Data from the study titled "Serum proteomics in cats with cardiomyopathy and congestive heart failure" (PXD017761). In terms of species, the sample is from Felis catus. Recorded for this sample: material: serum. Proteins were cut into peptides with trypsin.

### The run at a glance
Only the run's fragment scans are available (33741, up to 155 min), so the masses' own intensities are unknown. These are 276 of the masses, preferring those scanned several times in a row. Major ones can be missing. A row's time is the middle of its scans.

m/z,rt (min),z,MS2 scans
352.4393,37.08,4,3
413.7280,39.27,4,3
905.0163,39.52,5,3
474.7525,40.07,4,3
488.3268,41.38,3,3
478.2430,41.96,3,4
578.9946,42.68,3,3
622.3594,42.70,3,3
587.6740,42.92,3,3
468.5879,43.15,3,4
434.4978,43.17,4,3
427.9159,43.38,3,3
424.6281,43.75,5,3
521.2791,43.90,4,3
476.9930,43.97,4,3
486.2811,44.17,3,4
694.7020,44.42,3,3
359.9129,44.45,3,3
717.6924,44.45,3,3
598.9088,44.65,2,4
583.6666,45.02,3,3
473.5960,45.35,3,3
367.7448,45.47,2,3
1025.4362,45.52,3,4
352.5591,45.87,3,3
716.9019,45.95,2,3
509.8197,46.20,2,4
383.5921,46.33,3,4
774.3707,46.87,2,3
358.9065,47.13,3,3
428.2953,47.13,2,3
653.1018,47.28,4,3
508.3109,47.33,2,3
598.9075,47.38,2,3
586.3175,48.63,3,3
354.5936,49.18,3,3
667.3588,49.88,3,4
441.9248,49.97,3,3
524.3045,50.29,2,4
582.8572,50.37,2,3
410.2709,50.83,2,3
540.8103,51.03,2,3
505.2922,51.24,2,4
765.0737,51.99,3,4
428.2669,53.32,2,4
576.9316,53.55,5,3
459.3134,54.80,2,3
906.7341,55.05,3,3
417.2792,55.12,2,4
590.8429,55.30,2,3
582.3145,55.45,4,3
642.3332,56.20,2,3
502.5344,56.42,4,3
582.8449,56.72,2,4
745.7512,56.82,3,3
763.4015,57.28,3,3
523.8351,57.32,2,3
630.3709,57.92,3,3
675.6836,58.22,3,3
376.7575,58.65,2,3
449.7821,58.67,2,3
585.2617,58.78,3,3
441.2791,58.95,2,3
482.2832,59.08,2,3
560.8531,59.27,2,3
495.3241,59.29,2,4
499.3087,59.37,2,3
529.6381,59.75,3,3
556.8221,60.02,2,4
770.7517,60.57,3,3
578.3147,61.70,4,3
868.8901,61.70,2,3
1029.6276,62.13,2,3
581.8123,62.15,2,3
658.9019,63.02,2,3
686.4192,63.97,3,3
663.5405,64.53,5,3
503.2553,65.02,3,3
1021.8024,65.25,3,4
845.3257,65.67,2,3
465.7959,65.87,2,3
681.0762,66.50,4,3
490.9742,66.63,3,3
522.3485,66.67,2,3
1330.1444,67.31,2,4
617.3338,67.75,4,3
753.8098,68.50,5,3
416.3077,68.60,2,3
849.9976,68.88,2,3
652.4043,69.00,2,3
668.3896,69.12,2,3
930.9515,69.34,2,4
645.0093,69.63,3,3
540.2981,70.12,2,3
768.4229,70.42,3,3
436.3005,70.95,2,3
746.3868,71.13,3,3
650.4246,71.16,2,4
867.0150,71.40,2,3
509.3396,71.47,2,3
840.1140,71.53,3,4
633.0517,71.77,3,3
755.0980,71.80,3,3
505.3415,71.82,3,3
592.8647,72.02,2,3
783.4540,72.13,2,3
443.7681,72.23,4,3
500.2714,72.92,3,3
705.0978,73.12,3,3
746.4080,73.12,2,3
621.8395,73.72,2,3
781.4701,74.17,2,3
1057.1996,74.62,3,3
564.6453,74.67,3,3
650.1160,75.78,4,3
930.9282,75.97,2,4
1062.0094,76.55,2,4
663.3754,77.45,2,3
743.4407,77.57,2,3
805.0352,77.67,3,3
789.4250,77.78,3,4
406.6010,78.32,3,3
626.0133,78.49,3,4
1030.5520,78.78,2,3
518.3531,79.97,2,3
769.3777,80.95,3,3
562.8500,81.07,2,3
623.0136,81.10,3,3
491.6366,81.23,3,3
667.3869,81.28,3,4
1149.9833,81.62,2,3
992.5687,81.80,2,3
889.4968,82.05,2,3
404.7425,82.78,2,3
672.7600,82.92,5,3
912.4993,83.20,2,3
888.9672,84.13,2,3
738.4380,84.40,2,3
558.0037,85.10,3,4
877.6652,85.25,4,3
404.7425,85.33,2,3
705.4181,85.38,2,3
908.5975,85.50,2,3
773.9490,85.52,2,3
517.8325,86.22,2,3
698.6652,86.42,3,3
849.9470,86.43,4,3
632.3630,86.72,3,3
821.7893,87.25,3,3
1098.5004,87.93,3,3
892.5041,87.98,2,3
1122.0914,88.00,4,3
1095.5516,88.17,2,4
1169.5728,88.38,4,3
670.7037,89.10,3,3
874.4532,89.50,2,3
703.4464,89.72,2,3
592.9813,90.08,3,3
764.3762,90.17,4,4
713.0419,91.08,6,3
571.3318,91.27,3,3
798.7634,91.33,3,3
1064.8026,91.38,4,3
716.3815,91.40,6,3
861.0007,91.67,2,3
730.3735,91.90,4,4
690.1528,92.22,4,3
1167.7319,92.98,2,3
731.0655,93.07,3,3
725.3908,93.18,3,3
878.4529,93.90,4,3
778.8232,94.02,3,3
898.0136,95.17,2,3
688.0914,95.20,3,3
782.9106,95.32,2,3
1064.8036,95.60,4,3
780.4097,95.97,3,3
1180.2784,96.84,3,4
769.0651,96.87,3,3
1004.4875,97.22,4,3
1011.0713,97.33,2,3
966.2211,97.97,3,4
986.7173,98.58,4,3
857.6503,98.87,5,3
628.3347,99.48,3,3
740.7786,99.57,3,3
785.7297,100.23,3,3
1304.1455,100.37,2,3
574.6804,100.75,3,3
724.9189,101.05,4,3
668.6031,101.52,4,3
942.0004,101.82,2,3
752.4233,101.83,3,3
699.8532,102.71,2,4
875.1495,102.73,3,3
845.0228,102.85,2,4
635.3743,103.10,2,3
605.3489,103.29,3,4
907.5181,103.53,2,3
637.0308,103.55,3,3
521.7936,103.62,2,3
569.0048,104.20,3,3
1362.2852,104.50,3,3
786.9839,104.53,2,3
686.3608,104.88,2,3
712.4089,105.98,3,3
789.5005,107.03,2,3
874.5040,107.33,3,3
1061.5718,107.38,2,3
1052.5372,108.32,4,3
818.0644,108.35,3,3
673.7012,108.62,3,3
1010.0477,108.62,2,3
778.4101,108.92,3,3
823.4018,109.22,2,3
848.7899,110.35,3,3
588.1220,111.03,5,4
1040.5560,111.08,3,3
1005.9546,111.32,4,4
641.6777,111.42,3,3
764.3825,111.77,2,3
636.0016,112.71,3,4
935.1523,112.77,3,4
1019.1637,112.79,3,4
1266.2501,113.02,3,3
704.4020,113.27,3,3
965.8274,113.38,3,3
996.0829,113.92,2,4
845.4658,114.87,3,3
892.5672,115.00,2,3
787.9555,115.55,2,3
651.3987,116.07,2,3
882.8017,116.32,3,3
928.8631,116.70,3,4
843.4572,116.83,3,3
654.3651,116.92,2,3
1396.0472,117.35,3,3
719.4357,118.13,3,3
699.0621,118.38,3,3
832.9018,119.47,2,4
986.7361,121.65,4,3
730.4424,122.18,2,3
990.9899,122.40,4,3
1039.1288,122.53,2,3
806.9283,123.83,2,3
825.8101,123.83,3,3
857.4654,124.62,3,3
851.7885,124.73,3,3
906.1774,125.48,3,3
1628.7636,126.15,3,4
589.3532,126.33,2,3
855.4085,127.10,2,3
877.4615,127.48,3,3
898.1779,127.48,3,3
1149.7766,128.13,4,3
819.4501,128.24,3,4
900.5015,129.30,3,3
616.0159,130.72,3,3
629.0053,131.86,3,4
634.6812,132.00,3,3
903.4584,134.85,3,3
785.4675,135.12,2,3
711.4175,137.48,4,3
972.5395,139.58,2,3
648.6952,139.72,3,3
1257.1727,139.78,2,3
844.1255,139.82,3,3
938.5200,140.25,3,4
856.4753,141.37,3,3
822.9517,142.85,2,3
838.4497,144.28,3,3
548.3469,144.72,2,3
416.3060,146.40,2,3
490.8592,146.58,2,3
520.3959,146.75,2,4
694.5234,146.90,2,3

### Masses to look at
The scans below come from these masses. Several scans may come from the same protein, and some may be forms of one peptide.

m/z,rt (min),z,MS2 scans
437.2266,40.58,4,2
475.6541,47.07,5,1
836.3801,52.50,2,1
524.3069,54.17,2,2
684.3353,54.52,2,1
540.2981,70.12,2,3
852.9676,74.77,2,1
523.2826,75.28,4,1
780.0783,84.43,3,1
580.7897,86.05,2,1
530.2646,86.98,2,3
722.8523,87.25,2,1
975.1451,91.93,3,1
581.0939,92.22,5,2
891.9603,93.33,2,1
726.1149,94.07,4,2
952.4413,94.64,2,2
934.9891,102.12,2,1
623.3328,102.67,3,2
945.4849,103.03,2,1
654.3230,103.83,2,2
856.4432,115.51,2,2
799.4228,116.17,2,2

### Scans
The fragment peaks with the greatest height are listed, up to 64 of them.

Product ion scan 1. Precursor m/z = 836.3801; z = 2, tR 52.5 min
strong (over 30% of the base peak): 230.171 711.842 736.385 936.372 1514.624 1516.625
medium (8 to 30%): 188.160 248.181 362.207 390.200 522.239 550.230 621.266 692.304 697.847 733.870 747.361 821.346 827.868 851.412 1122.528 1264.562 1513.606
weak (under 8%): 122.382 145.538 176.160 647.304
Rank 1: (tmt)-C(cam)C(cam)AAEDK(tmt)EAC(cam)
Estimated probability: 0.99
Other contenders: none found
Protein: Albumin (ALB, P49064)
Marked peaks: {"736.385": "y4", "851.412": "y5", "1122.528": "y8", "390.200": "b1", "550.230": "b2", "621.266": "b3", "692.304": "b4", "821.346": "b5", "936.372": "b6", "711.842": "b8²⁺", "747.361": "b9²⁺", "362.207": "a1", "522.239": "a2", "827.868": "precursor-NH3²⁺", "230.171": "whole tag"}

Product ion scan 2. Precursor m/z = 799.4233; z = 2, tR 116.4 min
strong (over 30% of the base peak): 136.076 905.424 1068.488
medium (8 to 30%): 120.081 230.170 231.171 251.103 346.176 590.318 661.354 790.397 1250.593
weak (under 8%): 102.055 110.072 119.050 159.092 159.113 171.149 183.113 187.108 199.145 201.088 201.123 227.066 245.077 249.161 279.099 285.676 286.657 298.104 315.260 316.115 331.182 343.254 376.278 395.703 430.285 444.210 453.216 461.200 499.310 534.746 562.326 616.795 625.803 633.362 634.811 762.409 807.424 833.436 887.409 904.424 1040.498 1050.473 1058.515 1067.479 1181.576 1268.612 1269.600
Rank 1: (tmt)-LSC(cam)AEDYLSVVL
Estimated probability: 0.99
Other contenders: none found
Protein: Albumin (ALB, P49064)
Marked peaks: {"231.171": "y2", "343.254": "b1", "430.285": "b2", "590.318": "b3", "661.354": "b4", "790.397": "b5", "905.424": "b6", "1068.488": "b7", "1181.576": "b8", "1268.612": "b9", "887.409": "b6-H2O", "1050.473": "b7-H2O", "1250.593": "b9-H2O", "315.260": "a1", "562.326": "a3", "633.362": "a4", "1040.498": "a7", "159.113": "int(SV-CO)", "171.149": "int(VV-CO)", "183.113": "int(LS-H2O)", "187.108": "int(SV)", "199.145": "int(VV)", "201.088": "int(AE)", "201.123": "int(LS)", "227.066": "int(ED-H2O)", "245.077": "int(ED)", "251.103": "int(DY-CO)", "279.099": "int(DY)", "298.104": "int(AED-H2O)", "316.115": "int(AED)", "102.055": "imm. E", "136.076": "imm. Y", "230.170": "whole tag"}

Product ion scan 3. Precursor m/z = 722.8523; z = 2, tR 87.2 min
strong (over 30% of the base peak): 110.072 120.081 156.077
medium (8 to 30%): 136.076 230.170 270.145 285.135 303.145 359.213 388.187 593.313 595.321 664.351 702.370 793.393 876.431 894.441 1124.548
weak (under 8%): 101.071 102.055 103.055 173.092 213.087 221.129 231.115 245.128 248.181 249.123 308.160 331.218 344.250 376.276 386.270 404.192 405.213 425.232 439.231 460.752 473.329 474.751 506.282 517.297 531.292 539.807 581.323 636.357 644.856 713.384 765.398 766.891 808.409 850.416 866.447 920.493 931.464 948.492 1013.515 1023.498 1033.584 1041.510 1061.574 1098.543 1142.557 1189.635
Rank 1: (tmt)-EFSAETFTFH
Estimated probability: 0.99
Other contenders: none found
Protein: Albumin (ALB, P49064)
Marked peaks: {"156.077": "y1", "303.145": "y2", "404.192": "y3", "359.213": "b1", "506.282": "b2", "593.313": "b3", "664.351": "b4", "793.393": "b5", "894.441": "b6", "1041.510": "b7", "1142.557": "b8", "285.135": "y2-H2O", "876.431": "b6-H2O", "1023.498": "b7-H2O", "1124.548": "b8-H2O", "331.218": "a1", "636.357": "a4", "765.398": "a5", "866.447": "a6", "1013.515": "a7", "221.129": "int(TF-CO)", "231.115": "int(TF-H2O)", "249.123": "int(TF)", "102.055": "imm. E", "110.072": "imm. H", "120.081": "imm. F", "230.170": "whole tag"}

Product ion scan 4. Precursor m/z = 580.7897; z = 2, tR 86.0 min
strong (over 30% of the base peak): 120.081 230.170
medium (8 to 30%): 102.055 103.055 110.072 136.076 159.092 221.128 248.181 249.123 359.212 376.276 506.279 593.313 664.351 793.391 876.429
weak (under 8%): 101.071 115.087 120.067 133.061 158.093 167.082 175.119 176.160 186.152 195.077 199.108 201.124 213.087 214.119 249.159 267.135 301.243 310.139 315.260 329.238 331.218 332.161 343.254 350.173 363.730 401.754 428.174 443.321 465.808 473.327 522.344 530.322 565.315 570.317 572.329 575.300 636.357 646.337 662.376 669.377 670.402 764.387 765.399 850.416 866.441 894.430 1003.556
Against scan 3, this peptide measures about 284.13 Da lighter. Shared peaks include scan 3's b1, b2, b3, b4, b5 and b6. Shifted by that mass: scan 3's y3 to 120.067 (y1 here).
Rank 1: (tmt)-EFSAETFT
Estimated probability: 0.99
Other contenders: none found
Protein: Albumin (ALB, P49064)
Marked peaks: {"120.067": "y1", "267.135": "y2", "359.212": "b1", "506.279": "b2", "593.313": "b3", "664.351": "b4", "793.391": "b5", "894.430": "b6", "102.055": "y1-H2O", "249.123": "y2-H2O", "350.173": "y3-H2O", "575.300": "b3-H2O", "646.337": "b4-H2O", "876.429": "b6-H2O", "331.218": "a1", "565.315": "a3", "636.357": "a4", "765.399": "a5", "866.441": "a6", "120.081": "imm. F", "230.170": "whole tag"}

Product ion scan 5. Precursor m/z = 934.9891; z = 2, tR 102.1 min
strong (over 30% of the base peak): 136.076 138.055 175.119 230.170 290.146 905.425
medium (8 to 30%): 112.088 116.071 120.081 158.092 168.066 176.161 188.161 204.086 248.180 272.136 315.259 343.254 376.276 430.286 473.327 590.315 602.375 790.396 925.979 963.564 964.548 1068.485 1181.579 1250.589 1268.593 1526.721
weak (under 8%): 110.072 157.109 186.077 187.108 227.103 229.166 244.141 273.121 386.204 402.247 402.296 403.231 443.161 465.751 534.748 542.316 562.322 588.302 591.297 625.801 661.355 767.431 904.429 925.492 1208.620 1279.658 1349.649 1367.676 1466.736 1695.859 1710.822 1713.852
Compared with scan 2, the neutral mass is about 271.13 Da heavier. Shared peaks include scan 2's b2, b3, b4, b5, b6, b7, b8 and b9.
Rank 1: (tmt)-LSC(cam)AEDYLSVVLN(deam)R
Estimated probability: 0.99
Other contenders: none found
Protein: Albumin (ALB, P49064)
Marked peaks: {"175.119": "y1", "290.146": "y2", "403.231": "y3", "964.548": "y8", "1208.620": "y10", "1279.658": "y11", "1526.721": "y13", "343.254": "b1", "430.286": "b2", "590.315": "b3", "661.355": "b4", "790.396": "b5", "905.425": "b6", "1068.485": "b7", "1181.579": "b8", "1268.593": "b9", "1367.676": "b10", "1466.736": "b11", "157.109": "y1-H2O", "158.092": "y1-NH3", "272.136": "y2-H2O", "273.121": "y2-NH3", "386.204": "y3-NH3", "1250.589": "b9-H2O", "1349.649": "b10-H2O", "315.259": "a1", "402.296": "a2", "562.322": "a3", "925.979": "precursor-H2O²⁺", "187.108": "int(SV)", "112.088": "imm. R-NH3", "136.076": "imm. Y", "230.170": "whole tag"}

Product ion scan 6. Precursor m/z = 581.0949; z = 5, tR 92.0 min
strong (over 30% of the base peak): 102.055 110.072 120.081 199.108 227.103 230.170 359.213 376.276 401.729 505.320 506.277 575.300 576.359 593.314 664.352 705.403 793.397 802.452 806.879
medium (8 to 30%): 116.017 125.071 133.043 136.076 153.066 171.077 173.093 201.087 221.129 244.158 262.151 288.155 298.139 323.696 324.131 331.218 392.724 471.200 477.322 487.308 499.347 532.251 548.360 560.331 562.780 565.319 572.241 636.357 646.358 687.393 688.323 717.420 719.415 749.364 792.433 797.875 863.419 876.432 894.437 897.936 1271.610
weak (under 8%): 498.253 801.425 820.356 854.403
Compared with scan 3, the neutral mass is about 1456.75 Da heavier. Recurring here: scan 3's b1, b2, b3, b4, b5 and b6.
Rank 1: (tmt)-EFSAETFTFHADLC(cam)TLPEAEK(tmt)
Estimated probability: 0.99
Other contenders: none found
Protein: Albumin (ALB, P49064)
Marked peaks: {"376.276": "y1", "505.320": "y2", "576.359": "y3", "705.403": "y4", "802.452": "y5", "401.729": "y5²⁺", "359.213": "b1", "506.277": "b2", "593.314": "b3", "664.352": "b4", "793.397": "b5", "894.437": "b6", "749.364": "b11²⁺", "806.879": "b12²⁺", "863.419": "b13²⁺", "487.308": "y2-H2O", "244.158": "y2-H2O²⁺", "687.393": "y4-H2O", "392.724": "y5-H2O²⁺", "575.300": "b3-H2O", "876.432": "b6-H2O", "1271.610": "b9-H2O", "797.875": "b12-H2O²⁺", "331.218": "a1", "565.319": "a3", "636.357": "a4", "173.093": "int(AE-CO)", "199.108": "int(PE-CO)", "201.087": "int(AE)", "227.103": "int(PE)", "298.139": "int(PEA)", "324.131": "int(HAD)", "471.200": "int(FHAD)", "102.055": "imm. E", "110.072": "imm. H", "120.081": "imm. F", "133.043": "imm. C(cam)", "230.170": "whole tag"}

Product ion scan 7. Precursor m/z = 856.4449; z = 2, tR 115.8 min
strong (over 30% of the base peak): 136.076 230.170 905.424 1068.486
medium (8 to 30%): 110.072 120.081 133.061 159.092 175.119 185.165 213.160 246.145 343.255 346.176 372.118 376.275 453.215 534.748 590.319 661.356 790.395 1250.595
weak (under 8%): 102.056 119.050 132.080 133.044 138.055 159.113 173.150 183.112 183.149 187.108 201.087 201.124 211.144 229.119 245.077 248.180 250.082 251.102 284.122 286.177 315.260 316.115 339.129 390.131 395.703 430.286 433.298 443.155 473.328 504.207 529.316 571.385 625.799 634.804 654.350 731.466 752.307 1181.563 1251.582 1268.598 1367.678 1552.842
Compared with scan 2, this peptide measures about 114.04 Da heavier. The peaks in common include that scan's b2, b3, b4, b5, b6, b7, b8 and b9.
Rank 1: (tmt)-LSC(cam)AEDYLSVVLN
Estimated probability: 0.99
Other contenders: none found
Protein: Albumin (ALB, P49064)
Marked peaks: {"133.061": "y1", "246.145": "y2", "343.255": "b1", "430.286": "b2", "590.319": "b3", "661.356": "b4", "790.395": "b5", "905.424": "b6", "1068.486": "b7", "1181.563": "b8", "1268.598": "b9", "1367.678": "b10", "229.119": "y2-NH3", "1250.595": "b9-H2O", "315.260": "a1", "159.113": "int(SV-CO)", "183.112": "int(LS-H2O)", "185.165": "int(VL-CO)", "187.108": "int(SV)", "201.087": "int(AE)", "201.124": "int(LS)", "213.160": "int(VL)", "245.077": "int(ED)", "286.177": "int(SVV)", "316.115": "int(AED)", "102.056": "imm. E", "133.044": "imm. C(cam)", "136.076": "imm. Y", "230.170": "whole tag"}

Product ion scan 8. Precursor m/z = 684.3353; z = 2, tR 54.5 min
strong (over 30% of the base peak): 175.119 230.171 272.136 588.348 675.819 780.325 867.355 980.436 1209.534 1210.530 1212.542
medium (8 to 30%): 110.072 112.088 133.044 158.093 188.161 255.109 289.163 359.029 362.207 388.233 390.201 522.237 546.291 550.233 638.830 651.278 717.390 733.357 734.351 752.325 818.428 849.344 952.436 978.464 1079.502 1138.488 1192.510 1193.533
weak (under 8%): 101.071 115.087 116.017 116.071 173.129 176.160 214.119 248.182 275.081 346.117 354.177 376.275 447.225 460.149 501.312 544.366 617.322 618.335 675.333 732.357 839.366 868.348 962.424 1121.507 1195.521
Rank 1: (tmt)-C(cam)C(cam)TESLVNR
Estimated probability: 0.99
Other contenders: none found
Protein: Albumin (ALB, P49064)
Marked peaks: {"175.119": "y1", "289.163": "y2", "388.233": "y3", "501.312": "y4", "588.348": "y5", "717.390": "y6", "818.428": "y7", "978.464": "y8", "390.201": "b1", "550.233": "b2", "651.278": "b3", "780.325": "b4", "867.355": "b5", "980.436": "b6", "1079.502": "b7", "1193.533": "b8", "158.093": "y1-NH3", "272.136": "y2-NH3", "849.344": "b5-H2O", "962.424": "b6-H2O", "362.207": "a1", "522.237": "a2", "752.325": "a4", "675.333": "precursor-H2O²⁺", "675.819": "precursor-NH3²⁺", "214.119": "int(VN)", "112.088": "imm. R-NH3", "133.044": "imm. C(cam)", "230.171": "whole tag"}

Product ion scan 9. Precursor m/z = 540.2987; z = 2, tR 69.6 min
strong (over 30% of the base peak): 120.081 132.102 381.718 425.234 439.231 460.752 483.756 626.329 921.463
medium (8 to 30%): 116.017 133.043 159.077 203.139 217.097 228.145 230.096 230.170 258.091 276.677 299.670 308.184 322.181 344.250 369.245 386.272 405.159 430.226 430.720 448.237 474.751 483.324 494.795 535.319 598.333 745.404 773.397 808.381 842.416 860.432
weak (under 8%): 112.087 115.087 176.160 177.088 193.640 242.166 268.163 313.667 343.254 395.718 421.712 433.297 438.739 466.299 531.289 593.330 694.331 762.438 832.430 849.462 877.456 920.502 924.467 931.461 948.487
Rank 1: (tmt)-RPC(cam)FSAL
Estimated probability: 0.95
Other contenders: none found
Protein: Albumin (ALB, P49064)
Marked peaks: {"132.102": "y1", "203.139": "y2", "386.272": "b1", "483.324": "b2", "395.718": "b4²⁺", "877.456": "b5", "439.231": "b5²⁺", "948.487": "b6", "474.751": "b6²⁺", "466.299": "b2-NH3", "626.329": "b3-NH3", "773.397": "b4-NH3", "860.432": "b5-NH3", "430.226": "b5-H2O²⁺", "430.720": "b5-NH3²⁺", "931.461": "b6-NH3", "849.462": "a5", "920.502": "a6", "531.289": "precursor-H2O²⁺", "405.159": "int(PC(cam)F)", "112.087": "imm. R-NH3", "120.081": "imm. F", "133.043": "imm. C(cam)", "230.170": "whole tag"}

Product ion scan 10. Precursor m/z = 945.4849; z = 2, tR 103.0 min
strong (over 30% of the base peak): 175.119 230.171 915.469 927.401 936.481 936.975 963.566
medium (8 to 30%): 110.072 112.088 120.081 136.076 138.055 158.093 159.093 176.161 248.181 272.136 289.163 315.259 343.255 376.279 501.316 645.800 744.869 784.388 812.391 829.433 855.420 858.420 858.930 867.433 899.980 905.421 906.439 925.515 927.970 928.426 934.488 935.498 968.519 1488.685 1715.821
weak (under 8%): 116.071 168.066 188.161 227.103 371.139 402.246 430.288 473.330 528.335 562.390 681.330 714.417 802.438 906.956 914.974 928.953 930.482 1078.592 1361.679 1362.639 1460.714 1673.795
Relative to scan 5, the neutral mass is about 20.99 Da heavier. The peaks in common include that scan's b1, b2 and y1.
Rank 1: (tmt)-LSC(cam)AEDYLSVVLNR, carrying a sodium ion in place of a proton (+21.982 Da) at an undetermined site
Estimated probability: 0.90
Other contenders: none found
Protein: Albumin (ALB, P49064)
Marked peaks: {"175.119": "y1", "289.163": "y2", "402.246": "y3", "501.316": "y4", "963.566": "y8", "1078.592": "y9", "343.255": "b1", "430.288": "b2", "927.401": "b6", "158.093": "y1-NH3", "272.136": "y2-NH3", "315.259": "a1", "936.481": "precursor-H2O²⁺", "936.975": "precursor-NH3²⁺", "112.088": "imm. R-NH3", "136.076": "imm. Y", "230.171": "whole tag"}

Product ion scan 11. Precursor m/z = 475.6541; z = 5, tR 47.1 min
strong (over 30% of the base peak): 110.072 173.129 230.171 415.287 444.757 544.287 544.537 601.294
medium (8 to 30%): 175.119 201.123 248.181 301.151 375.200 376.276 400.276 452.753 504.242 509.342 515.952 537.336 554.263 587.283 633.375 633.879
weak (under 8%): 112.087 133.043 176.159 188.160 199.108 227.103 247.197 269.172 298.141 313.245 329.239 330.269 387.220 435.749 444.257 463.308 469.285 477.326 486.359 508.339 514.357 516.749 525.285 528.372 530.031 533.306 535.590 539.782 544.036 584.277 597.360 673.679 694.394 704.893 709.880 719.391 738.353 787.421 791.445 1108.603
Rank 1: SLGK(tmt)VGSK(tmt)C(cam)C(cam)THPEAER
Estimated probability: 0.99
Other contenders: none found
Protein: Albumin (ALB, P49064)
Marked peaks: {"175.119": "y1", "375.200": "y3", "504.242": "y4", "601.294": "y5", "301.151": "y5²⁺", "738.353": "y6", "554.263": "y12³⁺", "587.283": "y13³⁺", "201.123": "b2", "173.129": "a2", "199.108": "int(PE-CO)", "227.103": "int(PE)", "298.141": "int(PEA)", "415.287": "int(GK(tmt))", "514.357": "int(GK(tmt)V)", "528.372": "int(LGK(tmt))", "110.072": "imm. H", "112.087": "imm. R-NH3", "133.043": "imm. C(cam)", "230.171": "whole tag"}

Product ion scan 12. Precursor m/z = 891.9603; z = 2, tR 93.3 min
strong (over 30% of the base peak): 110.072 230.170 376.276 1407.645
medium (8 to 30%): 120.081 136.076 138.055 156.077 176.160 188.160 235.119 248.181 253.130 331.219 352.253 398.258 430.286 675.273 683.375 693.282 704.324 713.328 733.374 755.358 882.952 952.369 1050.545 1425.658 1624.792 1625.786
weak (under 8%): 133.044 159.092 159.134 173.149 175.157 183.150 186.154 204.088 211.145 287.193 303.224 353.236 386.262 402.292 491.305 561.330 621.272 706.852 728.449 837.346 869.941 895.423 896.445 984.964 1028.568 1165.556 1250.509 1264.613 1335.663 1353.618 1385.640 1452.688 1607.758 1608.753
Rank 1: (tmt)-TVMGDFGSFVDK(tmt) + a sodium ion in place of a proton (+21.982 Da) (site open)
Estimated probability: 0.90
Other contenders: none found
Protein: Albumin (ALB, P49064)
Marked peaks: {"376.276": "y1", "1050.545": "y7", "1165.556": "y8", "1353.618": "y10", "1452.688": "y11", "331.219": "b1", "430.286": "b2", "561.330": "b3", "733.374": "b5", "1407.645": "b11", "303.224": "a1", "402.292": "a2", "882.952": "precursor-H2O²⁺", "120.081": "imm. F", "230.170": "whole tag"}

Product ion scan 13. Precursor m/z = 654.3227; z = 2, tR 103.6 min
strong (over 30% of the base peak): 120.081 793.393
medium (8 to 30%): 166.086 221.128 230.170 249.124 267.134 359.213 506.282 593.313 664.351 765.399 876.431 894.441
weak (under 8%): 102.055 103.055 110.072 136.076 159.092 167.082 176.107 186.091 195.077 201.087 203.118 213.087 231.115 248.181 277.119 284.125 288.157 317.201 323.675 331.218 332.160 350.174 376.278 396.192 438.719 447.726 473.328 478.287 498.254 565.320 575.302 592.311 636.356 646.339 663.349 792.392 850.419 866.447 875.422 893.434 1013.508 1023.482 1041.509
Compared with scan 3, the neutral mass is about 137.06 Da lighter. Recurring here: scan 3's b1, b2, b3, b4, b5, b6 and b7. Moved by the same mass: scan 3's y2 to 166.086 (y1 here), y3 to 267.134 (y2 here).
Rank 1: (tmt)-EFSAETFTF
Estimated probability: 0.99
Other contenders: none found
Protein: Albumin (ALB, P49064)
Marked peaks: {"166.086": "y1", "267.134": "y2", "359.213": "b1", "506.282": "b2", "593.313": "b3", "664.351": "b4", "793.393": "b5", "894.441": "b6", "1041.509": "b7", "249.124": "y2-H2O", "396.192": "y3-H2O", "575.302": "b3-H2O", "646.339": "b4-H2O", "876.431": "b6-H2O", "331.218": "a1", "478.287": "a2", "565.320": "a3", "636.356": "a4", "765.399": "a5", "866.447": "a6", "1013.508": "a7", "201.087": "int(AE)", "332.160": "int(TFT-H2O)", "350.174": "int(TFT)", "102.055": "imm. E", "120.081": "imm. F", "230.170": "whole tag"}

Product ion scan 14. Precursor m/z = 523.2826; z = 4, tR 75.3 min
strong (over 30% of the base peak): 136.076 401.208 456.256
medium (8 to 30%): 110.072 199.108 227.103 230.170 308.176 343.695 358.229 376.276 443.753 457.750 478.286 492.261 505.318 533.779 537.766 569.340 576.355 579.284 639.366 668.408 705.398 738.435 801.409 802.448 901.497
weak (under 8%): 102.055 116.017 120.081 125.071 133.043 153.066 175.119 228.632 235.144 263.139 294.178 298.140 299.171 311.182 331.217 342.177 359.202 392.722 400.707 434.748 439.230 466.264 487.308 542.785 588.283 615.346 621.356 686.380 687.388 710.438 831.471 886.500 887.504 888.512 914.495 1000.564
Against scan 6, this peptide measures about 811.34 Da lighter. Recurring here: that scan's y1, y2, y3, y4 and y5. Shifted by that mass, divided by the ion's charge: scan 6's b11²⁺ to 343.695 (b4²⁺ here), b12²⁺ to 401.208 (b5²⁺ here), b13²⁺ to 457.750 (b6²⁺ here).
Rank 1: (tmt)-TFHADLC(cam)TLPEAEK(tmt)
Estimated probability: 0.99
Other contenders: none found
Protein: Albumin (ALB, P49064)
Marked peaks: {"376.276": "y1", "505.318": "y2", "576.355": "y3", "705.398": "y4", "802.448": "y5", "331.217": "b1", "478.286": "b2", "615.346": "b3", "308.176": "b3²⁺", "686.380": "b4", "343.695": "b4²⁺", "801.409": "b5", "401.208": "b5²⁺", "914.495": "b6", "457.750": "b6²⁺", "537.766": "b7²⁺", "588.283": "b8²⁺", "487.308": "y2-H2O", "687.388": "y4-H2O", "392.722": "y5-H2O²⁺", "299.171": "b3-H2O²⁺", "579.284": "b8-H2O²⁺", "886.500": "a6", "199.108": "int(PE-CO)", "227.103": "int(PE)", "298.140": "int(PEA)", "102.055": "imm. E", "110.072": "imm. H", "120.081": "imm. F", "133.043": "imm. C(cam)", "230.170": "whole tag", "887.504": "a6 M+1"}

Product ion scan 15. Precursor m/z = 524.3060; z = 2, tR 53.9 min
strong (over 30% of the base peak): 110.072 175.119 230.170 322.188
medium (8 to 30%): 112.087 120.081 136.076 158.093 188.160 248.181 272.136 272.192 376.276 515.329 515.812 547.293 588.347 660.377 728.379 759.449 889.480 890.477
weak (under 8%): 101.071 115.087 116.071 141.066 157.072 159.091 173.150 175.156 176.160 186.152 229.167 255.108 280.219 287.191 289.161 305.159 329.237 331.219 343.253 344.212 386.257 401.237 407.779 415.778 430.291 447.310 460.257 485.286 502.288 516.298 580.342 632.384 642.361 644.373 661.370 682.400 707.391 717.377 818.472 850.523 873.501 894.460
Relative to scan 8, this peptide measures about 320.06 Da lighter. Shared peaks include scan 8's y1, y2, y5 and y6. Moved by the same mass: scan 8's b3 to 331.219 (b1 here), b4 to 460.257 (b2 here), b5 to 547.293 (b3 here), b6 to 660.377 (b4 here), b7 to 759.449 (b5 here).
Rank 1: (tmt)-TESLVNR
Estimated probability: 0.98
Other contenders: none found
Protein: Albumin (ALB, P49064)
Marked peaks: {"175.119": "y1", "289.161": "y2", "588.347": "y5", "717.377": "y6", "331.219": "b1", "460.257": "b2", "547.293": "b3", "660.377": "b4", "759.449": "b5", "873.501": "b6", "158.093": "y1-NH3", "272.136": "y2-NH3", "642.361": "b4-H2O", "632.384": "a4", "112.087": "imm. R-NH3", "230.170": "whole tag"}

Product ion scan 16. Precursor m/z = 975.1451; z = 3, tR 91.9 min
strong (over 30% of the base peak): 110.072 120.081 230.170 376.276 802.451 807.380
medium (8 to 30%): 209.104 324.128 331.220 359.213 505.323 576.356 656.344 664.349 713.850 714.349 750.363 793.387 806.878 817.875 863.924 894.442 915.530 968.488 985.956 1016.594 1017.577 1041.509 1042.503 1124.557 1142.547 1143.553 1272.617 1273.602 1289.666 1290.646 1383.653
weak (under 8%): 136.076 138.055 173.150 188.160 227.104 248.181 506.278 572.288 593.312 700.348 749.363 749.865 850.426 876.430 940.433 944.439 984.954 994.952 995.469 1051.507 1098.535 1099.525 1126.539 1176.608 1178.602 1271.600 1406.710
Relative to scan 6, the neutral mass is about 21.98 Da heavier. Shared peaks include that scan's b4, b5, b6, b11²⁺, y1, y2, y3 and y5. Moved by the same mass, divided by the ion's charge: scan 6's b12²⁺ to 817.875.
Rank 1: (tmt)-EFSAETFTFHADLC(cam)TLPEAEK(tmt) with a sodium ion in place of a proton (+21.982 Da); the site is not settled
Estimated probability: 0.90
Other contenders: none found
Protein: Albumin (ALB, P49064)
Marked peaks: {"376.276": "y1", "505.323": "y2", "576.356": "y3", "802.451": "y5", "915.530": "y6", "1016.594": "y7", "1176.608": "y8", "359.213": "b1", "506.278": "b2", "593.312": "b3", "664.349": "b4", "793.387": "b5", "894.442": "b6", "1041.509": "b7", "1142.547": "b8", "713.850": "b10²⁺", "749.363": "b11²⁺", "817.875": "b12²⁺", "876.430": "b6-H2O", "1124.557": "b8-H2O", "1271.600": "b9-H2O", "331.220": "a1", "209.104": "int(HA)", "227.104": "int(PE)", "110.072": "imm. H", "120.081": "imm. F", "230.170": "whole tag", "714.349": "b10²⁺ M+1", "749.865": "b11²⁺ M+1", "1143.553": "b8 M+1"}

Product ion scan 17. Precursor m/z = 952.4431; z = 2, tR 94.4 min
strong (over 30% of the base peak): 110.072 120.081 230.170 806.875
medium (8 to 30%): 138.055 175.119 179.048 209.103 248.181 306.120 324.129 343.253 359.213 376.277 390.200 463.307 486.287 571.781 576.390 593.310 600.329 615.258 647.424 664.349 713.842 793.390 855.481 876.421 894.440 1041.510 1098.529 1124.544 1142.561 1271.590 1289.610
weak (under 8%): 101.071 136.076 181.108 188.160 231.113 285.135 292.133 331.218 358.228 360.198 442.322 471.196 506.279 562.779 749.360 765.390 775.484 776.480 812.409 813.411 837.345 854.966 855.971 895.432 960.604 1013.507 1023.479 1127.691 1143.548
Compared with scan 3, this peptide measures about 459.18 Da heavier. Shared peaks include scan 3's b1, b2, b3, b4, b5, b6, b7 and b8. Moved by the same mass: scan 3's y1 to 615.258 (y5 here).
Rank 1: (tmt)-EFSAETFTFHADLC(cam)
Estimated probability: 0.99
Other contenders: none found
Protein: Albumin (ALB, P49064)
Marked peaks: {"179.048": "y1", "292.133": "y2", "615.258": "y5", "359.213": "b1", "506.279": "b2", "593.310": "b3", "664.349": "b4", "793.390": "b5", "894.440": "b6", "1041.510": "b7", "1142.561": "b8", "1289.610": "b9", "713.842": "b10²⁺", "749.360": "b11²⁺", "806.875": "b12²⁺", "876.421": "b6-H2O", "1023.479": "b7-H2O", "1124.544": "b8-H2O", "1271.590": "b9-H2O", "331.218": "a1", "1013.507": "a7", "181.108": "int(HA-CO)", "209.103": "int(HA)", "285.135": "int(FH)", "324.129": "int(HAD)", "471.196": "int(FHAD)", "110.072": "imm. H", "120.081": "imm. F", "230.170": "whole tag"}

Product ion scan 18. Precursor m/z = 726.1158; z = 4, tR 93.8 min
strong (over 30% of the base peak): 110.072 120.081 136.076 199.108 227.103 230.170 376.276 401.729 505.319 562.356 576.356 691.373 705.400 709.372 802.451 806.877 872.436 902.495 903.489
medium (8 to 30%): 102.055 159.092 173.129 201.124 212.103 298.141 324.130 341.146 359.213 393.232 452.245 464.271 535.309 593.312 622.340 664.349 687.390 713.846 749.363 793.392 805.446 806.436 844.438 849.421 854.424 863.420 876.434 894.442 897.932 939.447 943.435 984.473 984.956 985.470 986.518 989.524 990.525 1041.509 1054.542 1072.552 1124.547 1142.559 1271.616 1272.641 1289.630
Same neutral mass as scan 6, in a different charge state, but 2 min later. Recurring here: that scan's b12²⁺, b13²⁺, y1, y2, y3, y4, y5 and y5²⁺.
Rank 1: (tmt)-EFSAETFTFHADLC(cam)TLPEAEK(tmt)
Estimated probability: 0.99
Other contenders: none found
Protein: Albumin (ALB, P49064)
Marked peaks: {"376.276": "y1", "505.319": "y2", "576.356": "y3", "705.400": "y4", "802.451": "y5", "401.729": "y5²⁺", "359.213": "b1", "593.312": "b3", "664.349": "b4", "793.392": "b5", "894.442": "b6", "1041.509": "b7", "1142.559": "b8", "1289.630": "b9", "713.846": "b10²⁺", "749.363": "b11²⁺", "806.877": "b12²⁺", "863.420": "b13²⁺", "943.435": "b14²⁺", "687.390": "y4-H2O", "876.434": "b6-H2O", "1124.547": "b8-H2O", "1271.616": "b9-H2O", "984.956": "b15-H2O²⁺", "199.108": "int(PE-CO)", "227.103": "int(PE)", "298.141": "int(PEA)", "324.130": "int(HAD)", "102.055": "imm. E", "110.072": "imm. H", "120.081": "imm. F", "230.170": "whole tag"}
Looks chimeric with: (tmt)-YAASSYLSLSPNEWK(tmt), charge 3, m/z 725.39; its peaks: b2 464.271, b3 535.309, y2 562.356, b4 622.340, b5 709.372, y4 805.446, b6 872.436, y5 902.495, y6 989.524, b8 1072.552

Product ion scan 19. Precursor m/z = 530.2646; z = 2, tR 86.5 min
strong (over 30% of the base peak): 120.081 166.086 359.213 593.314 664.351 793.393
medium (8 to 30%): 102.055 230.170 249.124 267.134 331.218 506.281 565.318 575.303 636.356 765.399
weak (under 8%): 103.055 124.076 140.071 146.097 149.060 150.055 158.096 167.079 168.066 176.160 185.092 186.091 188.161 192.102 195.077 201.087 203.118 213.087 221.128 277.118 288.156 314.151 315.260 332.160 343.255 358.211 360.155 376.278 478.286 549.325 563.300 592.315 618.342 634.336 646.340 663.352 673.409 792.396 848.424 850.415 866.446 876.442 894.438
Relative to scan 4, the neutral mass is about 101.05 Da lighter. The peaks in common include that scan's b1, b2, b3, b4, b5 and b6. Moved by the same mass: scan 4's y2 to 166.086 (y1 here).
Rank 1: (tmt)-EFSAETF
Estimated probability: 0.99
Other contenders: none found
Protein: Albumin (ALB, P49064)
Marked peaks: {"166.086": "y1", "267.134": "y2", "359.213": "b1", "506.281": "b2", "593.314": "b3", "664.351": "b4", "793.393": "b5", "894.438": "b6", "249.124": "y2-H2O", "575.303": "b3-H2O", "646.340": "b4-H2O", "331.218": "a1", "478.286": "a2", "565.318": "a3", "636.356": "a4", "765.399": "a5", "866.446": "a6", "201.087": "int(AE)", "102.055": "imm. E", "120.081": "imm. F", "230.170": "whole tag"}

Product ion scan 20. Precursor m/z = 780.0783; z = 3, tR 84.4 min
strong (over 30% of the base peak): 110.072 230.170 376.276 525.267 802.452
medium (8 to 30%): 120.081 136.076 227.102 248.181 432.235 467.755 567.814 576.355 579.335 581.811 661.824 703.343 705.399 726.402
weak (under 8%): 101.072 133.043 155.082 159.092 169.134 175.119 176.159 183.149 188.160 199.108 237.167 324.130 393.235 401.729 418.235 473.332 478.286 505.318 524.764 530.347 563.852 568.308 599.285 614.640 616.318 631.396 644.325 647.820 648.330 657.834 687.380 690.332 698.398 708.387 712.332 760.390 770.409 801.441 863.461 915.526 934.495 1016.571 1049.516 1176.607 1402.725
Relative to scan 14, the neutral mass is about 248.11 Da heavier. Shared peaks include that scan's b2, y1, y2, y3, y4 and y5. Moved by the same mass, divided by the ion's charge: that scan's b1 to 579.335 (b3 here), b3 to 863.461 (b5 here), b3²⁺ to 432.235 (b5²⁺ here), b4 to 934.495 (b6 here), b4²⁺ to 467.755 (b6²⁺ here).
Rank 1: (tmt)-TFTFHADLC(cam)TLPEAEK(tmt)
Estimated probability: 0.99
Other contenders: none found
Protein: Albumin (ALB, P49064)
Marked peaks: {"376.276": "y1", "505.318": "y2", "576.355": "y3", "705.399": "y4", "802.452": "y5", "401.729": "y5²⁺", "915.526": "y6", "1016.571": "y7", "1176.607": "y8", "478.286": "b2", "579.335": "b3", "726.402": "b4", "863.461": "b5", "432.235": "b5²⁺", "934.495": "b6", "467.755": "b6²⁺", "1049.516": "b7", "525.267": "b7²⁺", "581.811": "b8²⁺", "661.824": "b9²⁺", "687.380": "y4-H2O", "708.387": "b4-H2O", "703.343": "b10-H2O²⁺", "199.108": "int(PE-CO)", "227.102": "int(PE)", "324.130": "int(HAD)", "110.072": "imm. H", "120.081": "imm. F", "133.043": "imm. C(cam)", "230.170": "whole tag"}

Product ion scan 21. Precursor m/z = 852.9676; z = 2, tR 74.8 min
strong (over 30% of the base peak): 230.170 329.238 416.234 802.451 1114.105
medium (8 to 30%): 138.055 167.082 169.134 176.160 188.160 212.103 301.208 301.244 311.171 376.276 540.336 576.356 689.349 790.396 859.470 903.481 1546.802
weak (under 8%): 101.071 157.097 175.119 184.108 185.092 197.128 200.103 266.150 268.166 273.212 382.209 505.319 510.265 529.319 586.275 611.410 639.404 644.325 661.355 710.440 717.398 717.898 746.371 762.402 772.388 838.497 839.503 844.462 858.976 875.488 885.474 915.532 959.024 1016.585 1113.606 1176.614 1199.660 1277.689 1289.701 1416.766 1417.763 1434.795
Compared with scan 14, this peptide measures about 385.18 Da lighter. The peaks in common include scan 14's y1, y2, y3 and y5. Moved by the same mass: that scan's b4 to 301.208 (b1 here), b5 to 416.234 (b2 here), b6 to 529.319 (b3 here).
Rank 1: (tmt)-ADLC(cam)TLPEAEK(tmt)
Estimated probability: 0.99
Other contenders: none found
Protein: Albumin (ALB, P49064)
Marked peaks: {"376.276": "y1", "505.319": "y2", "576.356": "y3", "802.451": "y5", "915.532": "y6", "1016.585": "y7", "1176.614": "y8", "1289.701": "y9", "301.208": "b1", "416.234": "b2", "529.319": "b3", "689.349": "b4", "790.396": "b5", "903.481": "b6", "772.388": "b5-H2O", "885.474": "b6-H2O", "273.212": "a1", "661.355": "a4", "762.402": "a5", "875.488": "a6", "230.170": "whole tag"}

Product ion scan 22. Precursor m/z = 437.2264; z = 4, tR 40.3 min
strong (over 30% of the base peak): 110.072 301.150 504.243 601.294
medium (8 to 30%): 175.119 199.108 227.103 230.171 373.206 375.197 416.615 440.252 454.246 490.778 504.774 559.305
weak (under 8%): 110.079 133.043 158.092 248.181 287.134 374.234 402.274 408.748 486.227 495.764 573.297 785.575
Relative to scan 11, the neutral mass is about 628.36 Da lighter. The peaks in common include scan 11's y1, y3, y4, y5 and y5²⁺.
Rank 1: (tmt)-K(tmt)C(cam)C(cam)THPEAER
Estimated probability: 0.99
Other contenders: none found
Protein: Albumin (ALB, P49064)
Marked peaks: {"175.119": "y1", "375.197": "y3", "504.243": "y4", "601.294": "y5", "301.150": "y5²⁺", "374.234": "b2²⁺", "454.246": "b3²⁺", "504.774": "b4²⁺", "573.297": "b5²⁺", "158.092": "y1-NH3", "287.134": "y2-NH3", "486.227": "y4-H2O", "495.764": "b4-H2O²⁺", "199.108": "int(PE-CO)", "227.103": "int(PE)", "110.072": "imm. H", "133.043": "imm. C(cam)", "230.171": "whole tag"}

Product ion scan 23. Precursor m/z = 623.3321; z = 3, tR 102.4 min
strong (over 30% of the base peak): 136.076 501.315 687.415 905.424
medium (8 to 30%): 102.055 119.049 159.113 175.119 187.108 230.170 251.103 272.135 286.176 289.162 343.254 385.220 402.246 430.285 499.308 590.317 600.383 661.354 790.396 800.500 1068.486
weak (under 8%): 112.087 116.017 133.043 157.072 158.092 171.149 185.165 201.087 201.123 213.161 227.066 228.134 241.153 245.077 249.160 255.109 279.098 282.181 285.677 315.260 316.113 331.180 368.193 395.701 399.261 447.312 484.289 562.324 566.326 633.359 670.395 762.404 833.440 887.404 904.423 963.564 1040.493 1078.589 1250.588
Against scan 5, the neutral mass is about 0.99 Da lighter. Shared peaks include that scan's b1, b2, b3, b4, b5, b6, b7 and y1. Moved by the same mass: that scan's y2 to 289.162, y3 to 402.246, y8 to 963.564.
Rank 1: (tmt)-LSC(cam)AEDYLSVVLNR
Estimated probability: 0.99
Other contenders: none found
Protein: Albumin (ALB, P49064)
Marked peaks: {"175.119": "y1", "289.162": "y2", "402.246": "y3", "501.315": "y4", "600.383": "y5", "687.415": "y6", "800.500": "y7", "963.564": "y8", "1078.589": "y9", "343.254": "b1", "430.285": "b2", "590.317": "b3", "661.354": "b4", "790.396": "b5", "905.424": "b6", "1068.486": "b7", "158.092": "y1-NH3", "272.135": "y2-NH3", "385.220": "y3-NH3", "484.289": "y4-NH3", "670.395": "y6-NH3", "1250.588": "b9-H2O", "315.260": "a1", "562.324": "a3", "633.359": "a4", "762.404": "a5", "1040.493": "a7", "159.113": "int(SV-CO)", "185.165": "int(VL-CO)", "187.108": "int(SV)", "201.087": "int(AE)", "201.123": "int(LS)", "213.161": "int(VL)", "227.066": "int(ED-H2O)", "228.134": "int(LN)", "245.077": "int(ED)", "251.103": "int(DY-CO)", "279.098": "int(DY)", "286.176": "int(SVV)", "316.113": "int(AED)", "399.261": "int(LSVV)", "102.055": "imm. E", "112.087": "imm. R-NH3", "133.043": "imm. C(cam)", "136.076": "imm. Y", "230.170": "whole tag"}

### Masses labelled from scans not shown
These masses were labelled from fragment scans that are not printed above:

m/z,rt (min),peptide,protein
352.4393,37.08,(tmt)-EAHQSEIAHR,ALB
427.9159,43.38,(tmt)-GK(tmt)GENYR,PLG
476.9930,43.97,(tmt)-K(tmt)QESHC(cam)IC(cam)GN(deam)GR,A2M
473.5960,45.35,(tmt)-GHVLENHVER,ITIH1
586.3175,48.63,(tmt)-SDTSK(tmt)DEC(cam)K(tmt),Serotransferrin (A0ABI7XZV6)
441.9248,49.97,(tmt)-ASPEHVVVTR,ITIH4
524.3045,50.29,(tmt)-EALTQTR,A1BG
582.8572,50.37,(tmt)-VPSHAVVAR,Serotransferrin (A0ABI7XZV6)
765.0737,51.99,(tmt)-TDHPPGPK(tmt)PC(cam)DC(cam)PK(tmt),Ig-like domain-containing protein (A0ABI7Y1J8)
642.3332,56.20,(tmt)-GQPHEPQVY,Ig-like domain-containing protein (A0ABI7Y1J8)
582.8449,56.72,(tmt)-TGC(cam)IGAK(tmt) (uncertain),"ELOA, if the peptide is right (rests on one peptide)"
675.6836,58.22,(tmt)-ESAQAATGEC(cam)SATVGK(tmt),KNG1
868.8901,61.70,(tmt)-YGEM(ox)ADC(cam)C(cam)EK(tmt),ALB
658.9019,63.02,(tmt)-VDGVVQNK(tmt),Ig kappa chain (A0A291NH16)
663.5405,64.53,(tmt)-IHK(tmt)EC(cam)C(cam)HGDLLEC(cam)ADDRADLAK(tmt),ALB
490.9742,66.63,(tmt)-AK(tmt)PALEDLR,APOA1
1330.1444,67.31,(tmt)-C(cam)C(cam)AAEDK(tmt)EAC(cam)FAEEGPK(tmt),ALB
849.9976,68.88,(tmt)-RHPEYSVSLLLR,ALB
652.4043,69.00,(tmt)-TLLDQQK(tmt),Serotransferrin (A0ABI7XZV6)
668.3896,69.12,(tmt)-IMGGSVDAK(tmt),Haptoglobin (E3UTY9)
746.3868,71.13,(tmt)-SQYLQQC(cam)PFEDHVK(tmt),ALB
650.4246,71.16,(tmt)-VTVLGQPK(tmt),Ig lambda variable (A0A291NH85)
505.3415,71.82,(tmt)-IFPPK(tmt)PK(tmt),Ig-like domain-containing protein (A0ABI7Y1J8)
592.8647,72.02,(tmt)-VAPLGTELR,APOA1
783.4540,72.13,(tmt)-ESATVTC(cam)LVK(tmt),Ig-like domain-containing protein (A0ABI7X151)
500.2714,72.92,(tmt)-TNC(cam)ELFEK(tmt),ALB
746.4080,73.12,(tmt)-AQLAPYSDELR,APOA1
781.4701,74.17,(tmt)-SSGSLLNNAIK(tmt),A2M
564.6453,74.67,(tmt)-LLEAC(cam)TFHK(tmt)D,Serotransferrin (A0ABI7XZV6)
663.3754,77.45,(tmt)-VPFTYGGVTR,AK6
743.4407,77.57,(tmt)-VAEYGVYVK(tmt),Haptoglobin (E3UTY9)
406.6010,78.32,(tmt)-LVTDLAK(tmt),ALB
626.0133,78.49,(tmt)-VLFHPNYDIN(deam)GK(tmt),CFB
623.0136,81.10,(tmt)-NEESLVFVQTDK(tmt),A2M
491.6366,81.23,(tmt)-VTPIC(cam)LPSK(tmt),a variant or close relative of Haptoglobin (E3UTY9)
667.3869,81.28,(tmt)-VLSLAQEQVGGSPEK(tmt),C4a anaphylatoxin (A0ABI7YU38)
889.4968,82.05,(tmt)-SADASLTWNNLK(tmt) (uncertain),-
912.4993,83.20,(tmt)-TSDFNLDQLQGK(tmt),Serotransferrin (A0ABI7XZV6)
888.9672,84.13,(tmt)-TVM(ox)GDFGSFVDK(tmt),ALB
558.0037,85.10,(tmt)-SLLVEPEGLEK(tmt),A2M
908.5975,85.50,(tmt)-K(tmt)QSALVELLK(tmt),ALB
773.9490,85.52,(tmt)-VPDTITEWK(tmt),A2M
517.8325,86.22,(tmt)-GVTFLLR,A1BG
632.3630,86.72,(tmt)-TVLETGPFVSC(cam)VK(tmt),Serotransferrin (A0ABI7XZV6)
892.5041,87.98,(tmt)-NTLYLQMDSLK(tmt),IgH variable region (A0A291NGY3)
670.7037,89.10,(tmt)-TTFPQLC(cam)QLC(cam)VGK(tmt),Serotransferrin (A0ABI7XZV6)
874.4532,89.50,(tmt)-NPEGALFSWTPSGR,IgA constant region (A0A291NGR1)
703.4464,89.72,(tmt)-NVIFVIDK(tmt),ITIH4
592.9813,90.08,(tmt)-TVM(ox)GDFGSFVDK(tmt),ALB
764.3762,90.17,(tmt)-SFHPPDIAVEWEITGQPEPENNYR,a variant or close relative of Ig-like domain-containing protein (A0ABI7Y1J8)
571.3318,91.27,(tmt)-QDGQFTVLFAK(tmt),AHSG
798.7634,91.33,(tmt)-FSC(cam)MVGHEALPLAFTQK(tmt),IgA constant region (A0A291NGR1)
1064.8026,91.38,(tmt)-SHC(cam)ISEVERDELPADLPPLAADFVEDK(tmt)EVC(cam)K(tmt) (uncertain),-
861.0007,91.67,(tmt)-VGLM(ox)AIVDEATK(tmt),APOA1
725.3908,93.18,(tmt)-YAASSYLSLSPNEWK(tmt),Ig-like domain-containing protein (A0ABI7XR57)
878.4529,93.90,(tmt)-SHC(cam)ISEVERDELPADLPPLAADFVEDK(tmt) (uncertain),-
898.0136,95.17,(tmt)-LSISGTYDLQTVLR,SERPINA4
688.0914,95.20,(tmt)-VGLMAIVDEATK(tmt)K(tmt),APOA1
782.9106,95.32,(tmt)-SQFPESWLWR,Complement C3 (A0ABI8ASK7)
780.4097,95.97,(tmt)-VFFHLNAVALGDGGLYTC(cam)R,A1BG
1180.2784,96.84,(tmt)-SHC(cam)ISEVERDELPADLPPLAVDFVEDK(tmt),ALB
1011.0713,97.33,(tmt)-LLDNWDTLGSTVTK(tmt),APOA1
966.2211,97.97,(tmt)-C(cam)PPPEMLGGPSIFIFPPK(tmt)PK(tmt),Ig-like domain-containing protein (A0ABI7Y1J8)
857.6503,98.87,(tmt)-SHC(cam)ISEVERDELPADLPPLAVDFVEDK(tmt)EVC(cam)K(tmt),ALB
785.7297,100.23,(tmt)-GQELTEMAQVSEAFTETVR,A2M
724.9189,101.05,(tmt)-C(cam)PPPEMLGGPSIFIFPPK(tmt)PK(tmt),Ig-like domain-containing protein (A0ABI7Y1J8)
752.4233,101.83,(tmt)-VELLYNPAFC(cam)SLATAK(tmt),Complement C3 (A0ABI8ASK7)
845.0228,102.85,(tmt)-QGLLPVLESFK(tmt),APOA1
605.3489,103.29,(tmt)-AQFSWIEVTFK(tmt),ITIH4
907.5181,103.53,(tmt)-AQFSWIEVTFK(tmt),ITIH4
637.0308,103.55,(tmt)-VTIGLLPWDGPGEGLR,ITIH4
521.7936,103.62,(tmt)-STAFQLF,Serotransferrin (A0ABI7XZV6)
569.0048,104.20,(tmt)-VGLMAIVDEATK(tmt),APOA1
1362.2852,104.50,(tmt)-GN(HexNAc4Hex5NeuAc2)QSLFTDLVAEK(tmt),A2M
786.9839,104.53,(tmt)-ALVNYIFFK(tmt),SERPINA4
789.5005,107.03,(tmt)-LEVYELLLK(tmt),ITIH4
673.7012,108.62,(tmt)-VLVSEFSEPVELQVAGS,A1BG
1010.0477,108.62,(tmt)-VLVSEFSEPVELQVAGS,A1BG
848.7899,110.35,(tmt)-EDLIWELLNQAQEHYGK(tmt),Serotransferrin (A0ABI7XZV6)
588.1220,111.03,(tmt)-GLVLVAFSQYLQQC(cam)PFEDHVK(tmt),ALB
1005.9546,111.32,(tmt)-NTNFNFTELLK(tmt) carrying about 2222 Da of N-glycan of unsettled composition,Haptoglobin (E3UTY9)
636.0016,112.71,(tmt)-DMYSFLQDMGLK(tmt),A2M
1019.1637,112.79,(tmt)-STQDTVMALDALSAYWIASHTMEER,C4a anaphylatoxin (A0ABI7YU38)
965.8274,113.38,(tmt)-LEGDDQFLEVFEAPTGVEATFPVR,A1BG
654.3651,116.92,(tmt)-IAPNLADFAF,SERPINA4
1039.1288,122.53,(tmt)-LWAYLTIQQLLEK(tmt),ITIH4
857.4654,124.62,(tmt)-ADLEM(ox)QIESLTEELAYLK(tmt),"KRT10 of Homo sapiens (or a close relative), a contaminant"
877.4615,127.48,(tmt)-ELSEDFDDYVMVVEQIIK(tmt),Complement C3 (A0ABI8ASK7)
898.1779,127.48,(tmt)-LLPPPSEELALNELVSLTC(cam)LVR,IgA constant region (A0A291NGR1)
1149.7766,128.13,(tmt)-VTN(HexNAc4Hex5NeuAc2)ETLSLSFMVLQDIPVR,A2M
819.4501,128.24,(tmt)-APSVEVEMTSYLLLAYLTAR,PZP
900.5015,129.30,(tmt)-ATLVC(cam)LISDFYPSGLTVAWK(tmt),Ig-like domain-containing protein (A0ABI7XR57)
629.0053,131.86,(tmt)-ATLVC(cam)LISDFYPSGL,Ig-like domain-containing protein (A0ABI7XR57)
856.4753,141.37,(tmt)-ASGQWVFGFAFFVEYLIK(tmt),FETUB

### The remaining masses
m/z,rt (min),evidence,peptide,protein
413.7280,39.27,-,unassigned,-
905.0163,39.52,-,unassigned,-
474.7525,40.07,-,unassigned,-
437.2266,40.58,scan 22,(tmt)-K(tmt)C(cam)C(cam)THPEAER,ALB
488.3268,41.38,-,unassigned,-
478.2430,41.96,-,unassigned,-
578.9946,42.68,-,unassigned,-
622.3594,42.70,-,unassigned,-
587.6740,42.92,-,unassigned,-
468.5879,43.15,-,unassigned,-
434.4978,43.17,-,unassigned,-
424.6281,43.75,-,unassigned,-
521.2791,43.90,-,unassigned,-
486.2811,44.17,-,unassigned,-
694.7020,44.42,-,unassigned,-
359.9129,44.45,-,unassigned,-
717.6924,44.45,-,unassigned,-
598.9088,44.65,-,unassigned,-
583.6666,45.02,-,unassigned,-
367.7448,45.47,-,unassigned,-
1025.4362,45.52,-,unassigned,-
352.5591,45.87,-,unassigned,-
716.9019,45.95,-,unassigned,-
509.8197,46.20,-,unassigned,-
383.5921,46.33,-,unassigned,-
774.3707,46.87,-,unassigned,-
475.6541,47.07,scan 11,SLGK(tmt)VGSK(tmt)C(cam)C(cam)THPEAER,ALB
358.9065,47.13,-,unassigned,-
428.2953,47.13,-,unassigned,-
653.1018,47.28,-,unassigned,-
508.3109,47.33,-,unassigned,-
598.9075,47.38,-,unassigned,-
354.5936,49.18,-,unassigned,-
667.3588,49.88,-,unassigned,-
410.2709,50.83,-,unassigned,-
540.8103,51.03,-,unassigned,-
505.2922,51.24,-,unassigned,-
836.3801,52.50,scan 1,(tmt)-C(cam)C(cam)AAEDK(tmt)EAC(cam),ALB
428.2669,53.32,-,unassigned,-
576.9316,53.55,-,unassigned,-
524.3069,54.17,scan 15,(tmt)-TESLVNR,ALB
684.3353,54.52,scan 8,(tmt)-C(cam)C(cam)TESLVNR,ALB
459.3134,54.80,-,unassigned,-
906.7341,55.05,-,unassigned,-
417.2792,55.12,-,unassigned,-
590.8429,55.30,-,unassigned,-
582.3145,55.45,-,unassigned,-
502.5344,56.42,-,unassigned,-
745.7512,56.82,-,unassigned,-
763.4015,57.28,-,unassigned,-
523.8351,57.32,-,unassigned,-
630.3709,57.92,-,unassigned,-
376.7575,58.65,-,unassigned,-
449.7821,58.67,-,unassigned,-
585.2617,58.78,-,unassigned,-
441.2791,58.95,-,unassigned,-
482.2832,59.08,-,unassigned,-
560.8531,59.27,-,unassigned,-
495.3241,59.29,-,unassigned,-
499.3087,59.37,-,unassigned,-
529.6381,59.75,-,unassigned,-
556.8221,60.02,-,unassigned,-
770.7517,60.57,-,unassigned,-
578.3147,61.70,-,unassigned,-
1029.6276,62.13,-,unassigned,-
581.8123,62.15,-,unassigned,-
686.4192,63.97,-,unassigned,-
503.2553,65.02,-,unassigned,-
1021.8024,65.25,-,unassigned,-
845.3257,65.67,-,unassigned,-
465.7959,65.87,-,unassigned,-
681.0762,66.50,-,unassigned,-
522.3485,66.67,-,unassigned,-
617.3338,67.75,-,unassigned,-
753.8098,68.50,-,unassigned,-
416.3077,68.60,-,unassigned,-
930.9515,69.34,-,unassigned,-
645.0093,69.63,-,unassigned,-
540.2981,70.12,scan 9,(tmt)-RPC(cam)FSAL,ALB
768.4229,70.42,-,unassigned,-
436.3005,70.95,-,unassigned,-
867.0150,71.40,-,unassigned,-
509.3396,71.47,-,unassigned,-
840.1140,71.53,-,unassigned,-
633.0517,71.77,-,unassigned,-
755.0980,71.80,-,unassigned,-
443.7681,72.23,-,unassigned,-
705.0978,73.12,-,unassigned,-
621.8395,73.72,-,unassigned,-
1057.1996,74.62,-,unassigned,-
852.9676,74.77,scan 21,(tmt)-ADLC(cam)TLPEAEK(tmt),ALB
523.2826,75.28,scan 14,(tmt)-TFHADLC(cam)TLPEAEK(tmt),ALB
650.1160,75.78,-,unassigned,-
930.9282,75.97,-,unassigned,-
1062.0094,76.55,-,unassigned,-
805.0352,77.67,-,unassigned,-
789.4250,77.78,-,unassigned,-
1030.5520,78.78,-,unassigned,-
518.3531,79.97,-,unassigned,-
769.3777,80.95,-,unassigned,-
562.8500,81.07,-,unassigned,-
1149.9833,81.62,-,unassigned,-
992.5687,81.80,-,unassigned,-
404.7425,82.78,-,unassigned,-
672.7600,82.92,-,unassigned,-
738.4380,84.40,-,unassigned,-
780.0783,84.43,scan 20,(tmt)-TFTFHADLC(cam)TLPEAEK(tmt),ALB
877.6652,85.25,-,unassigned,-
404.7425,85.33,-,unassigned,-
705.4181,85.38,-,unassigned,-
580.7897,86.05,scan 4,(tmt)-EFSAETFT,ALB
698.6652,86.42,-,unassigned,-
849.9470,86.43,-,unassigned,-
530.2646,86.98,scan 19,(tmt)-EFSAETF,ALB
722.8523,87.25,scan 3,(tmt)-EFSAETFTFH,ALB
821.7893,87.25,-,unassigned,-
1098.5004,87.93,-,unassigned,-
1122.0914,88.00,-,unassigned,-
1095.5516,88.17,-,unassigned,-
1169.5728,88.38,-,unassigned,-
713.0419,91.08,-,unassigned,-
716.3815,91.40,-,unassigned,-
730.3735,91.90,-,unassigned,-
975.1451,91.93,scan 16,"(tmt)-EFSAETFTFHADLC(cam)TLPEAEK(tmt) plus a sodium ion in place of a proton (+21.982 Da), site not determined",ALB
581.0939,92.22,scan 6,(tmt)-EFSAETFTFHADLC(cam)TLPEAEK(tmt),ALB
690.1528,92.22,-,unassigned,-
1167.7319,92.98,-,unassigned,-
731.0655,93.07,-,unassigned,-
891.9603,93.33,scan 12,"(tmt)-TVMGDFGSFVDK(tmt) and a sodium ion in place of a proton (+21.982 Da), position not fixed by the fragments",ALB
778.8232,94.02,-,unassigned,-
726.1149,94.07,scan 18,(tmt)-EFSAETFTFHADLC(cam)TLPEAEK(tmt),ALB
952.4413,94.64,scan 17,(tmt)-EFSAETFTFHADLC(cam),ALB
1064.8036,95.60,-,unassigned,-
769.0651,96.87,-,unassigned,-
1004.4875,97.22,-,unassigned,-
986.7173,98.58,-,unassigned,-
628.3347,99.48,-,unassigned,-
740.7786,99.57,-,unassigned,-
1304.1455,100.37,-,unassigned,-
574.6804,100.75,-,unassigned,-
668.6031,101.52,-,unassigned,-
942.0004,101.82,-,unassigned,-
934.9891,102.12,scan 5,(tmt)-LSC(cam)AEDYLSVVLN(deam)R,ALB
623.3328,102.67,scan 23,(tmt)-LSC(cam)AEDYLSVVLNR,ALB
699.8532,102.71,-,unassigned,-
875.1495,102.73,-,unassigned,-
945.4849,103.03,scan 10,"(tmt)-LSC(cam)AEDYLSVVLNR plus a sodium ion in place of a proton (+21.982 Da), site not determined",ALB
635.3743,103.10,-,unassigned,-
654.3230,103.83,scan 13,(tmt)-EFSAETFTF,ALB
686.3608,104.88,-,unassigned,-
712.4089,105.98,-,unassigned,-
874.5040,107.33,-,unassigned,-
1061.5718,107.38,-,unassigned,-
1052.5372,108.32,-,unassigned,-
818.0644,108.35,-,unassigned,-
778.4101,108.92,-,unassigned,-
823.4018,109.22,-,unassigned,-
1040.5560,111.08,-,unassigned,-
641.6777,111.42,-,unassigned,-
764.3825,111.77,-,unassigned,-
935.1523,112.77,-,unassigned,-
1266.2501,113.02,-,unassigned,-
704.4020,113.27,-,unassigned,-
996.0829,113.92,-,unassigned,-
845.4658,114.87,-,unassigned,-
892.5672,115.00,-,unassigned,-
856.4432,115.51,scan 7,(tmt)-LSC(cam)AEDYLSVVLN,ALB
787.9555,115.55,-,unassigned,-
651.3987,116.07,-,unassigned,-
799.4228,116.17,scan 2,(tmt)-LSC(cam)AEDYLSVVL,ALB
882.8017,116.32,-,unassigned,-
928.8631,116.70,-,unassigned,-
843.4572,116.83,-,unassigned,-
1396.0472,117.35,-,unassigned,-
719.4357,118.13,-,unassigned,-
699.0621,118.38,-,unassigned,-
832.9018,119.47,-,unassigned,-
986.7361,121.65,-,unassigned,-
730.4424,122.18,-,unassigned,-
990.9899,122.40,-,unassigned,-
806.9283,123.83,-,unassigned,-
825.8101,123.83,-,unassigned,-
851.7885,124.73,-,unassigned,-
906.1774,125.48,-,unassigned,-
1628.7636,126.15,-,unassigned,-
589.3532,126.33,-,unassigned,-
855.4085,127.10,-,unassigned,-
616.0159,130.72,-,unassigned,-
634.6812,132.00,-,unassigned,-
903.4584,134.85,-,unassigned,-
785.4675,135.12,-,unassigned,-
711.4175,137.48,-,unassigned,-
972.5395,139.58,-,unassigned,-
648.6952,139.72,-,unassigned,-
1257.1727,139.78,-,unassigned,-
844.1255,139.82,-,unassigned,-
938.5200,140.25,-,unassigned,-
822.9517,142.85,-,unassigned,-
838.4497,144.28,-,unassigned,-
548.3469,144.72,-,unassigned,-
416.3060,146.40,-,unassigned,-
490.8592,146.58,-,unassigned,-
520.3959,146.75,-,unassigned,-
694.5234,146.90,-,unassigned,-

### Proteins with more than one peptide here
- Scans 1, 2, 3, 4, 5, 6, 7, 8, 9, 10, 11, 12, 13, 14, 15, 16, 17, 18, 19, 20, 21, 22 and 23: 19 peptides of Albumin (ALB, P49064). These scans cover residues 453-483, 500-515, 525-545 and 570-591 of its 608 residues.